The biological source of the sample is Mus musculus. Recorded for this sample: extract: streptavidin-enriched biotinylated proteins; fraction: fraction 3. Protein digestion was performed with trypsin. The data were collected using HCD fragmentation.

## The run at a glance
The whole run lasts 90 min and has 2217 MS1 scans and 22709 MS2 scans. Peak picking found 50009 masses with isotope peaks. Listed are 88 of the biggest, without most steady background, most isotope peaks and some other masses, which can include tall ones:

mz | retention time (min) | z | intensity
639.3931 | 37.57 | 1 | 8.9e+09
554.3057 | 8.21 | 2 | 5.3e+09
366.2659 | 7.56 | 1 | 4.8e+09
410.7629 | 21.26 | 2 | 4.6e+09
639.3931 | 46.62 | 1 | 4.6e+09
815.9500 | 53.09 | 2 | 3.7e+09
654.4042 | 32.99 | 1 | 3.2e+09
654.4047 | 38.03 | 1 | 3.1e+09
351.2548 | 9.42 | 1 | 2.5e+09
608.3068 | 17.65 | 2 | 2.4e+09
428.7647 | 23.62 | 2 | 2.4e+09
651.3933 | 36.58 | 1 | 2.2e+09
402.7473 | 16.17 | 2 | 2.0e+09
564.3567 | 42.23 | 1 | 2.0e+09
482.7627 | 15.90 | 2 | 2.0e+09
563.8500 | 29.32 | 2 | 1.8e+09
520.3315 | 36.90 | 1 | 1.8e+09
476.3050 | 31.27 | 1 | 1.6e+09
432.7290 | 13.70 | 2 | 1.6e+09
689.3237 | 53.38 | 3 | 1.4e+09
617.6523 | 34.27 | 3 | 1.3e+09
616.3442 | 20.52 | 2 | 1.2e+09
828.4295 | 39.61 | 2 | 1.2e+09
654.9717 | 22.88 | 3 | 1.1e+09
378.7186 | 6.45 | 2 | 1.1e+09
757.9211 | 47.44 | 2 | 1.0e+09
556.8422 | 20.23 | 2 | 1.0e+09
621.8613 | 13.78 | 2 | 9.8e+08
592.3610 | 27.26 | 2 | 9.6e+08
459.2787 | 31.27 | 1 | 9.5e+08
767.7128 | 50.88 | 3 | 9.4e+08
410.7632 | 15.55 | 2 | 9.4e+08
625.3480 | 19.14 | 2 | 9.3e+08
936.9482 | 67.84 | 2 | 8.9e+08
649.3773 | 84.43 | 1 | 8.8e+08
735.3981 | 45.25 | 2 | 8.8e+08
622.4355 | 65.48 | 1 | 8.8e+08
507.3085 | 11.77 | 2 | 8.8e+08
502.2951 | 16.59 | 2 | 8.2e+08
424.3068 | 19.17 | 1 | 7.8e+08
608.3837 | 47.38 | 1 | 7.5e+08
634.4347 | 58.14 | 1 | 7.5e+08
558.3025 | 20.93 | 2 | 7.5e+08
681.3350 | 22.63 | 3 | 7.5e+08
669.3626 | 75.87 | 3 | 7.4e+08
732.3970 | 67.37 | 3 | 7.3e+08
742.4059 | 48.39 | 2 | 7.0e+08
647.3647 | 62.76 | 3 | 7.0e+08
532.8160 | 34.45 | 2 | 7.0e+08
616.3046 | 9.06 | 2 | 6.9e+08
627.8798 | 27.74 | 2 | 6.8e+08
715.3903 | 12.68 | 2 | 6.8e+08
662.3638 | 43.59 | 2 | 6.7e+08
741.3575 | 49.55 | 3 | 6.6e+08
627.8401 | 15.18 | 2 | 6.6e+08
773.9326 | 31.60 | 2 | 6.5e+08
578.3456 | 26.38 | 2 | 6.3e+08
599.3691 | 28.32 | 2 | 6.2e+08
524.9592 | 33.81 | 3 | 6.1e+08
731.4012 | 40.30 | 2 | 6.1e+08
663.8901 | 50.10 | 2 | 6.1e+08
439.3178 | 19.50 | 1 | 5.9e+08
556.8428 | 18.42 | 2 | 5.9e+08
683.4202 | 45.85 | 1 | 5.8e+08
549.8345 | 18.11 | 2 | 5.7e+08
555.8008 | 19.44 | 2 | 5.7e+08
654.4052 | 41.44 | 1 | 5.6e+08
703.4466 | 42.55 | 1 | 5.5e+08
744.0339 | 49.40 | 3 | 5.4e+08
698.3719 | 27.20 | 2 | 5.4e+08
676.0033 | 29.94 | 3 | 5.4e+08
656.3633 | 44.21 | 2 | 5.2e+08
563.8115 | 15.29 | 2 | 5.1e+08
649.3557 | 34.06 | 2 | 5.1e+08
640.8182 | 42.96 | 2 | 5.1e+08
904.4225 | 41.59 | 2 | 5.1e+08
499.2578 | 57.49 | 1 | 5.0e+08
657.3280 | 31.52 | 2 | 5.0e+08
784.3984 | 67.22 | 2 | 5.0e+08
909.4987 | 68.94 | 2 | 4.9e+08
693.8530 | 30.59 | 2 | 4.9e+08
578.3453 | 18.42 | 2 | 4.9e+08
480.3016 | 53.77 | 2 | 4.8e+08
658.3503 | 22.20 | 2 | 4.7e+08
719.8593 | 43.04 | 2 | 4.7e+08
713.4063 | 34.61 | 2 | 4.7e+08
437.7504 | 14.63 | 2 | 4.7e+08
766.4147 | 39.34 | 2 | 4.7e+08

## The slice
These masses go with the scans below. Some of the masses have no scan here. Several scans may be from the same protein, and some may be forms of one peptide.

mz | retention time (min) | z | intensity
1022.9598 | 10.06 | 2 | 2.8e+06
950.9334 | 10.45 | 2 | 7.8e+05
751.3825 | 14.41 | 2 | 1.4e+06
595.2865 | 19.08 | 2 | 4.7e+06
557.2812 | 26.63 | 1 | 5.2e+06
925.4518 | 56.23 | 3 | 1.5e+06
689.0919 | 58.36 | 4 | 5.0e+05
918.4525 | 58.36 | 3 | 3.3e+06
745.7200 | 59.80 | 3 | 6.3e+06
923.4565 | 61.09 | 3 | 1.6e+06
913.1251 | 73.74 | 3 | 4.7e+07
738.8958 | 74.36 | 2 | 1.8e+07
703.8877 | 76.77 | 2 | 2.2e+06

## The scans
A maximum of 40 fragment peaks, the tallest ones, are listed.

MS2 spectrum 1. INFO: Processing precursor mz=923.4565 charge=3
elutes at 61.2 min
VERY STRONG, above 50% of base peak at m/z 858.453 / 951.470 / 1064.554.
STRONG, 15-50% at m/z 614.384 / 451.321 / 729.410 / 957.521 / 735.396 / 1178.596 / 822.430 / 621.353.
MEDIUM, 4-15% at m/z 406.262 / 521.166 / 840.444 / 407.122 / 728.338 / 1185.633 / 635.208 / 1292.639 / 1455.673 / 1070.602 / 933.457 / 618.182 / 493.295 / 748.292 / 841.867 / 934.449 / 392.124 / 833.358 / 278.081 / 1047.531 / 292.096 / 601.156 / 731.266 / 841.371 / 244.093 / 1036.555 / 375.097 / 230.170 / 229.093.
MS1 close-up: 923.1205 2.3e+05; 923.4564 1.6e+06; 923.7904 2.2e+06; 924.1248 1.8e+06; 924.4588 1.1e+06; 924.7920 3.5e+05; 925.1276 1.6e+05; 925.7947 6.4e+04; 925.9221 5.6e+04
Proposed peptide: [+304.2071]-TSQNSELNNM[+31.9898]QDLVEDYK[+304.2071] - 0.90
Fragment assignments: 229.093 int NN; 244.093 int QD; 278.081 int NM[+31.9898]; 292.096 int M[+31.9898]Q; 392.124 int NNM[+31.9898]; 406.262 b1; 407.122 int M[+31.9898]QD; 451.321 y1; 493.295 b2; 521.166 int NM[+31.9898]QD; 614.384 y2; 621.353 b3; 729.410 y3; 735.396 b4; 822.430 b5; 840.444 y4-H2O; 858.453 y4; 933.457 b6-H2O; 934.449 b6-NH3; 951.470 b6; 957.521 y5; 1036.555 a7; 1047.531 b7-NH3; 1064.554 b7; 1070.602 y6; 1178.596 b8; 1185.633 y7; 1292.639 b9; 1455.673 b10

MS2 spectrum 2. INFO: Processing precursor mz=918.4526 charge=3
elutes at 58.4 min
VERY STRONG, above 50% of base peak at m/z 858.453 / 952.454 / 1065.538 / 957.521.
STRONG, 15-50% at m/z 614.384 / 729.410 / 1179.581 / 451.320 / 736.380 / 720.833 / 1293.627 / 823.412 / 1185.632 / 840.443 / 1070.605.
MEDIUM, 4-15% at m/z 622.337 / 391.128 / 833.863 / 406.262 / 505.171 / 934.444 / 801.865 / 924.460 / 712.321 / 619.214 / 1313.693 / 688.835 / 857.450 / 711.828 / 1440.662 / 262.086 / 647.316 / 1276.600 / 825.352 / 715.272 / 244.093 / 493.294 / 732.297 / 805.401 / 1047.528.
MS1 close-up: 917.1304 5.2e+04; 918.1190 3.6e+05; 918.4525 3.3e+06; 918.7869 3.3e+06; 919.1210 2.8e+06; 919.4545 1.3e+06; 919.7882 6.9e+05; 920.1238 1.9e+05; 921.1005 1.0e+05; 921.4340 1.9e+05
Against scan 1, the neutral mass is about 15.01 Da lighter. The peaks in common include scan 1's b2, y1, y2, y3, y4, y5, y6 and y7. Moved by the same mass: scan 1's b10 to 1440.662.
Proposed peptide: [+304.2071]-TSQ[+0.9840]NSELNNM[+15.9949]QDLVEDYK[+304.2071] - 0.85; alternatively [+304.2071]-TSQN[+0.9840]SELNNM[+15.9949]QDLVEDYK[+304.2071] - 0.15
Same sequence; the site is what is uncertain.
Fragment assignments for the leading candidate: 244.093 int Q[+0.9840]N; 262.086 int NM[+15.9949]; 391.128 int M[+15.9949]QD; 406.262 b1; 451.320 y1; 493.294 b2; 505.171 int NM[+15.9949]QD; 614.384 y2; 622.337 b3; 729.410 y3; 736.380 b4; 805.401 b5-H2O; 823.412 b5; 840.443 y4-H2O; 858.453 y4; 924.460 a6; 934.444 b6-H2O; 952.454 b6; 957.521 y5; 1047.528 b7-H2O; 1065.538 b7; 1070.605 y6; 1179.581 b8; 1185.632 y7; 1276.600 b9-NH3; 1293.627 b9; 1313.693 y8; 1440.662 b10

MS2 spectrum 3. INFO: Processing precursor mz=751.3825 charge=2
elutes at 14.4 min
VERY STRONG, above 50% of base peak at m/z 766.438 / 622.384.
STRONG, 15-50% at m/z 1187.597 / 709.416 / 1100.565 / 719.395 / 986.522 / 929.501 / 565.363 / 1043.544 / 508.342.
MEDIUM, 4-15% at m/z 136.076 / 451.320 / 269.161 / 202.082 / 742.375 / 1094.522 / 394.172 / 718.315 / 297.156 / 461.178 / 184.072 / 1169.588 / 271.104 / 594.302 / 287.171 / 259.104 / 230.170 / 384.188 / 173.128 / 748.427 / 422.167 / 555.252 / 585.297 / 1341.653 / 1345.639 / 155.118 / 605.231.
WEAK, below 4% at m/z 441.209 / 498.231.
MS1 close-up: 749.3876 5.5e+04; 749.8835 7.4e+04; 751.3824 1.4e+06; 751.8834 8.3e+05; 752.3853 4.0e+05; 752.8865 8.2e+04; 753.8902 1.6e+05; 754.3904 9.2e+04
Proposed peptide: GGSISGGGYGSGGGK[+304.2071] - 0.99
Fragment assignments: 136.076 imm. Y; 184.072 b3-H2O; 202.082 b3; 259.104 int SGGG; 297.156 b4-H2O; 384.188 b5-H2O; 441.209 b6-H2O; 451.320 y1; 498.231 b7-H2O; 508.342 y2; 555.252 b8-H2O; 565.363 y3; 585.297 y11-H2O^2; 594.302 y11^2; 622.384 y4; 709.416 y5; 718.315 b9-H2O; 742.375 p-H2O^2; 748.427 y6-H2O; 766.438 y6; 929.501 y7; 986.522 y8; 1043.544 y9; 1100.565 y10; 1169.588 y11-H2O; 1187.597 y11

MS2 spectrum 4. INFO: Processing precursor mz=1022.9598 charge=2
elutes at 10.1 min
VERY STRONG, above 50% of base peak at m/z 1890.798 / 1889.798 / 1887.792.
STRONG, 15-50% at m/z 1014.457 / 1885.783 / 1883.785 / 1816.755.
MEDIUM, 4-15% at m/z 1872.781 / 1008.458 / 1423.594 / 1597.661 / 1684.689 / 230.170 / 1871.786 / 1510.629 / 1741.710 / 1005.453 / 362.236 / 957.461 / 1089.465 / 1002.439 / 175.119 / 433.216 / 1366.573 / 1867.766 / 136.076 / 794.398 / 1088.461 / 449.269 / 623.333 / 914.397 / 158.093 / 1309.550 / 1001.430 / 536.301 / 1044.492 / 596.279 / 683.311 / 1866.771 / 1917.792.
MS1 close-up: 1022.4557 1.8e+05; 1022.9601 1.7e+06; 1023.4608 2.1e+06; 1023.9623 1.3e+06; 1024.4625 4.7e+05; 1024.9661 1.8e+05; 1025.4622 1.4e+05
Proposed peptide: [+304.2071]-GSSSGGGYSSGSSSYGSGGR - 0.99
Fragment assignments: 136.076 imm. Y; 158.093 y1-NH3; 175.119 y1; 362.236 b1; 433.216 y5; 449.269 b2; 536.301 b3; 596.279 y6; 623.333 b4; 683.311 y7; 794.398 b7; 914.397 y10; 957.461 b8; 1001.430 y11; 1014.457 p-NH3^2; 1044.492 b9; 1088.461 y12; 1089.465 y12+i

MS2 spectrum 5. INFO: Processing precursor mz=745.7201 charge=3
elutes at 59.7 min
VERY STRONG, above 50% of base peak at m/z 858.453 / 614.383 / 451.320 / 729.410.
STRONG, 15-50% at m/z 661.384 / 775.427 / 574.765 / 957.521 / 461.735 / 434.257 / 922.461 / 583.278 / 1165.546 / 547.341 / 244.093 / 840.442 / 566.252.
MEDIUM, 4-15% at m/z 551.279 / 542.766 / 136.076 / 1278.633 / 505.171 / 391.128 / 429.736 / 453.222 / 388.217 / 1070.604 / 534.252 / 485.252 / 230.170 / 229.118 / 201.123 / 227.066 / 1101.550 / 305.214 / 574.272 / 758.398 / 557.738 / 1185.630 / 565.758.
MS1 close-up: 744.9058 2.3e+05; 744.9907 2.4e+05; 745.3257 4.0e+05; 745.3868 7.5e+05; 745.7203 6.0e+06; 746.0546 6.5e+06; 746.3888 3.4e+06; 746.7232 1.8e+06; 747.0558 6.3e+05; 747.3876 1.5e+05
Against scan 2, this peptide measures about 518.20 Da lighter. The peaks in common include that scan's y1, y2, y3, y4, y5, y6 and y7. Shifted by that mass: scan 2's b6 to 434.257 (b1 here), b7 to 547.341 (b2 here), b8 to 661.384 (b3 here), b9 to 775.427 (b4 here), b10 to 922.461 (b5 here).
Proposed peptide: [+304.2071]-ELNNM[+15.9949]QDLVEDYK[+304.2071] - 0.99
Fragment assignments: 136.076 imm. Y; 201.123 int DL-CO; 229.118 int DL; 244.093 int QD; 305.214 cleaved tag; 391.128 int M[+15.9949]QD; 434.257 b1; 451.320 y1; 505.171 int NM[+15.9949]QD; 547.341 b2; 614.383 y2; 661.384 b3; 729.410 y3; 758.398 b4-NH3; 775.427 b4; 840.442 y4-H2O; 858.453 y4; 922.461 b5; 957.521 y5; 1070.604 y6; 1101.550 b7-CH4SO; 1165.546 b7; 1185.630 y7; 1278.633 b8

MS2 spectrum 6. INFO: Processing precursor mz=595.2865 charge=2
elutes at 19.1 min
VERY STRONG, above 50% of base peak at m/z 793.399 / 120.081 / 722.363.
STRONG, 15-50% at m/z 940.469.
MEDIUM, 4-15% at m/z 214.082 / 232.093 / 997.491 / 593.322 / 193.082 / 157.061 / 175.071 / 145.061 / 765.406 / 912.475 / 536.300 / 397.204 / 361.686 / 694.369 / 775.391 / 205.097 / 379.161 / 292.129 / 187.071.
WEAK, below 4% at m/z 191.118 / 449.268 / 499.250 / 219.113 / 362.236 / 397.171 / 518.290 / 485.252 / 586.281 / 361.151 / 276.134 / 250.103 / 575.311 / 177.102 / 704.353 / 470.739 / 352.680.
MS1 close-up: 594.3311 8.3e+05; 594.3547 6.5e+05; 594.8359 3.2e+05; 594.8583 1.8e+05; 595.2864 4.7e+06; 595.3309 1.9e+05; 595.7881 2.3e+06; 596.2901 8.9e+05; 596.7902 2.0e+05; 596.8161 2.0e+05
Proposed peptide: [+304.2071]-GSSGEAFGSS - 0.99
Fragment assignments: 120.081 imm. F; 145.061 int SG; 175.071 y2-H2O; 177.102 int FG-CO; 187.071 int GE; 191.118 int AF-CO; 193.082 y2; 205.097 int FG; 219.113 int AF; 232.093 y3-H2O; 250.103 y3; 276.134 int AFG; 292.129 int FGS; 362.236 b1; 379.161 y4-H2O; 397.171 y4; 449.268 b2; 518.290 b3-H2O; 536.300 b3; 575.311 b4-H2O; 586.281 p-H2O^2; 593.322 b4; 694.369 a5; 704.353 b5-H2O; 722.363 b5; 765.406 a6; 775.391 b6-H2O; 793.399 b6; 912.475 a7; 940.469 b7; 997.491 b8

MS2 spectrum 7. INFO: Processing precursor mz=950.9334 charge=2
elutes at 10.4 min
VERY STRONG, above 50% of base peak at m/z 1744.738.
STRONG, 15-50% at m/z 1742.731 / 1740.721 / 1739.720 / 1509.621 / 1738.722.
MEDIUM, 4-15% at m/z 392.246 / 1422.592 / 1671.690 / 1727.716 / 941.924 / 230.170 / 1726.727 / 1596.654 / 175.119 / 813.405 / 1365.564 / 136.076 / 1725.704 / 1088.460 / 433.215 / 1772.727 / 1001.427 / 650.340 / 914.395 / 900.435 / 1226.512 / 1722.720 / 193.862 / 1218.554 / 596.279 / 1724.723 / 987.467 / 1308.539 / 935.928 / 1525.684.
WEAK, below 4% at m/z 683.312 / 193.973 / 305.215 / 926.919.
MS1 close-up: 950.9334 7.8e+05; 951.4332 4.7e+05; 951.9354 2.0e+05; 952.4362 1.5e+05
Compared with scan 4, this peptide measures about 144.05 Da lighter. The peaks in common include that scan's y1, y5, y6, y7, y10, y11 and y12. Moved by the same mass: scan 4's b3 to 392.246 (b1 here), b7 to 650.340 (b5 here), b8 to 813.405 (b6 here), b9 to 900.435 (b7 here).
Proposed peptide: [+304.2071]-SSGGGYSSGSSSYGSGGR - 0.99
Fragment assignments: 136.076 imm. Y; 175.119 y1; 305.215 cleaved tag; 392.246 b1; 433.215 y5; 596.279 y6; 650.340 b5; 683.312 y7; 813.405 b6; 900.435 b7; 914.395 y10; 941.924 p-H2O^2; 987.467 b8; 1001.427 y11; 1088.460 y12; 1218.554 b11; 1308.539 y14; 1365.564 y15; 1422.592 y16; 1509.621 y17; 1525.684 b14

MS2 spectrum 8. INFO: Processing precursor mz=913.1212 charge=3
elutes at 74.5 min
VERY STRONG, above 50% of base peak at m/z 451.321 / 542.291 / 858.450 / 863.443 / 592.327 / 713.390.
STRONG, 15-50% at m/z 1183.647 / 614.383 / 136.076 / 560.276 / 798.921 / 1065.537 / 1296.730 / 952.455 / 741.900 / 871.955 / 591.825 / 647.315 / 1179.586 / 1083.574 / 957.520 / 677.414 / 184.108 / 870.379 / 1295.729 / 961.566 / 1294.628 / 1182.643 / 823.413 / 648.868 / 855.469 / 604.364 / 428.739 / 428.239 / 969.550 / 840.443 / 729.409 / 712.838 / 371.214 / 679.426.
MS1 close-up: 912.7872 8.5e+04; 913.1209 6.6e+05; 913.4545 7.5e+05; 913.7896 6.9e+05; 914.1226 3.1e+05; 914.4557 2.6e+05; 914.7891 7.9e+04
Compared with scan 2, the neutral mass is about 15.99 Da lighter. Recurring here: scan 2's b6, b7, b8, y1, y2, y3, y4 and y5.
Proposed peptide: [+304.2071]-TSQN[+0.9840]SELNNMQDLVEDYK[+304.2071] - 0.90; alternatively [+304.2071]-TSQ[+0.9840]NSELNNMQDLVEDYK[+304.2071] - 0.10
Same sequence; the site is what is uncertain.
Fragment assignments for the leading candidate: 136.076 imm. Y; 451.321 y1; 614.383 y2; 729.409 y3; 823.413 b5; 840.443 y4-H2O; 858.450 y4; 952.455 b6; 957.520 y5; 1065.537 b7; 1179.586 b8

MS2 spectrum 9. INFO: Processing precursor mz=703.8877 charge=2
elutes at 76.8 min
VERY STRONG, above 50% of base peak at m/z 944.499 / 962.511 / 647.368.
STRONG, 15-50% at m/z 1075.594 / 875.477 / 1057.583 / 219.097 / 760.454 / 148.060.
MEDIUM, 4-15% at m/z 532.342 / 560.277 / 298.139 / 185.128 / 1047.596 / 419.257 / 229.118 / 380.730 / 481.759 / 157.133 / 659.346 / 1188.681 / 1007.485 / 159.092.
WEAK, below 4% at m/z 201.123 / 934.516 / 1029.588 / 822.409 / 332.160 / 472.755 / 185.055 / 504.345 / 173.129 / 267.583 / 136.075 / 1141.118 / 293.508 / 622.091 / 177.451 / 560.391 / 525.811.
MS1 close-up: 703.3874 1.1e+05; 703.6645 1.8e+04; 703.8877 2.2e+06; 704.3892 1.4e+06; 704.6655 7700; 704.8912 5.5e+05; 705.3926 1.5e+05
Proposed peptide: [+304.2071]-NLDLDSIIAE - 0.99
Fragment assignments: 148.060 y1; 157.133 int IA-CO; 173.129 int SI-CO; 185.128 int IA; 201.123 int SI; 219.097 y2; 229.118 int LD; 419.257 b1; 504.345 a2; 532.342 b2; 647.368 b3; 760.454 b4; 875.477 b5; 934.516 a6; 944.499 b6-H2O; 962.511 b6; 1047.596 a7; 1057.583 b7-H2O; 1075.594 b7; 1188.681 b8

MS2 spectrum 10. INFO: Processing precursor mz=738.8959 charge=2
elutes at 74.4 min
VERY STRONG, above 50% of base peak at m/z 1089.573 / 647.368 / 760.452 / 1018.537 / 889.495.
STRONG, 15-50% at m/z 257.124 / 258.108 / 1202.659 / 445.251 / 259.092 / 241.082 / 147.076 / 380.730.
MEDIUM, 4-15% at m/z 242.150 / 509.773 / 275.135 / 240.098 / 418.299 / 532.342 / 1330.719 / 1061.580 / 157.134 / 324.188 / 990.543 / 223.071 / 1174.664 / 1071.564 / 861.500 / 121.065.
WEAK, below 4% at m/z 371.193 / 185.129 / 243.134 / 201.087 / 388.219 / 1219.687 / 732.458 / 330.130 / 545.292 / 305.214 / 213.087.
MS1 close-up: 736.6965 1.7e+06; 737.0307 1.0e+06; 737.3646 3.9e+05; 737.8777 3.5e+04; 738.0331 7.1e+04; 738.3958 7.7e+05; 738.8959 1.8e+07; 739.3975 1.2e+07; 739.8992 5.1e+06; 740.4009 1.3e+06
Proposed peptide: [+304.2071]-LNDLEEALQQ - 0.99
Fragment assignments: 147.076 y1; 157.134 int AL-CO; 185.129 int AL; 201.087 int EA; 241.082 int EE-H2O; 242.150 int LQ; 243.134 int LE; 257.124 y2-H2O; 258.108 y2-NH3; 259.092 int EE; 275.135 y2; 305.214 cleaved tag; 330.130 int EEA; 371.193 y3-NH3; 388.219 y3; 418.299 b1; 532.342 b2; 647.368 b3; 732.458 a4; 760.452 b4; 861.500 a5; 889.495 b5; 990.543 a6; 1018.537 b6; 1061.580 a7; 1071.564 b7-H2O; 1089.573 b7; 1174.664 a8; 1202.659 b8; 1330.719 b9

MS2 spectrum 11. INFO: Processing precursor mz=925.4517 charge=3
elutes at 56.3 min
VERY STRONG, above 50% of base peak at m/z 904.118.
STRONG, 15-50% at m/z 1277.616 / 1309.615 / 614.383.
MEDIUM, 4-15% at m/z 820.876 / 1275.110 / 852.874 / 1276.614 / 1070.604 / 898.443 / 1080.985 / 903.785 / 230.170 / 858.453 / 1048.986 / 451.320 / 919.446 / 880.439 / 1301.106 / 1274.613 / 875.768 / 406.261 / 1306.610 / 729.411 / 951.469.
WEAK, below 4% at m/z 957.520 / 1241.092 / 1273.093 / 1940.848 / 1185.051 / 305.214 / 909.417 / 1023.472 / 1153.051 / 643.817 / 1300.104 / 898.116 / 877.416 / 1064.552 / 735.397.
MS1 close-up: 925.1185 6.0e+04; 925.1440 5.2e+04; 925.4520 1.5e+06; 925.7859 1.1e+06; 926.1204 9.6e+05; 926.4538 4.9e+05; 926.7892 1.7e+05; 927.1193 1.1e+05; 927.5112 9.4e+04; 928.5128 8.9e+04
Compared with scan 2, the neutral mass is about 21.00 Da heavier. The peaks in common include scan 2's b1, y1, y2, y3, y4, y5 and y6.
Proposed peptide: [+304.2071]-TSQNSELNNM[+15.9949]QDLVEDYK[+304.2071] with a sodium ion in place of a proton (+21.982 Da); the site is not settled - 0.90
Fragment assignments: 305.214 cleaved tag; 406.261 b1; 451.320 y1; 614.383 y2; 729.411 y3; 735.397 b4; 858.453 y4; 904.118 p-CH4SO^3; 919.446 p-H2O^3; 951.469 b6; 957.520 y5; 1064.552 b7; 1070.604 y6; 1153.051 y17-CH4SO^2; 1185.051 y17^2

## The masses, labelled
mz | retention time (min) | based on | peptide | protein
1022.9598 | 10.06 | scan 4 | [+304.2071]-GSSSGGGYSSGSSSYGSGGR | KRT2 of Homo sapiens (or a close relative), a contaminant
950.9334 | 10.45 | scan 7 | [+304.2071]-SSGGGYSSGSSSYGSGGR | KRT2 of Homo sapiens (or a close relative), a contaminant
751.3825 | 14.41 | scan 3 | GGSISGGGYGSGGGK[+304.2071] | KRT2 of Homo sapiens (or a close relative), a contaminant
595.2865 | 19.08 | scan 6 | [+304.2071]-GSSGEAFGSS | KRT2 of Homo sapiens (or a close relative), a contaminant
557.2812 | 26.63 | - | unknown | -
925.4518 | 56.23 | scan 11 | [+304.2071]-TSQNSELNNM[+15.9949]QDLVEDYK[+304.2071] and a sodium ion in place of a proton (+21.982 Da), position not fixed by the fragments | KRT2 of Homo sapiens (or a close relative), a contaminant
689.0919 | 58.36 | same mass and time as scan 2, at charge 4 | [+304.2071]-TSQ[+0.9840]NSELNNM[+15.9949]QDLVEDYK[+304.2071] (site uncertain) | KRT2 of Homo sapiens (or a close relative), a contaminant
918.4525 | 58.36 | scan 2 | [+304.2071]-TSQ[+0.9840]NSELNNM[+15.9949]QDLVEDYK[+304.2071] (site uncertain) | KRT2 of Homo sapiens (or a close relative), a contaminant
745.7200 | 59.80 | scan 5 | [+304.2071]-ELNNM[+15.9949]QDLVEDYK[+304.2071] | KRT2 of Homo sapiens (or a close relative), a contaminant
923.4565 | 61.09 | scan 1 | [+304.2071]-TSQNSELNNM[+31.9898]QDLVEDYK[+304.2071] | KRT2 of Homo sapiens (or a close relative), a contaminant
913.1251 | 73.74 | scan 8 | [+304.2071]-TSQN[+0.9840]SELNNMQDLVEDYK[+304.2071] (site uncertain) | KRT2 of Homo sapiens (or a close relative), a contaminant
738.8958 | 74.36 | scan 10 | [+304.2071]-LNDLEEALQQ | KRT2 of Homo sapiens (or a close relative), a contaminant
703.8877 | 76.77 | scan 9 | [+304.2071]-NLDLDSIIAE | KRT2 of Homo sapiens (or a close relative), a contaminant

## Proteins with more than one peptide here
- Scans 1, 2, 3, 4, 5, 6, 7, 8, 9, 10 and 11: 8 peptides of Keratin, type II cytoskeletal 2 epidermal (KRT2, P35908, Homo sapiens), a common contaminant. These scans cover residues 248-265, 342-351, 442-451, 525-544, 581-595 and 624-633 of its 639 residues. 1 of the peptides could also come from a close relative.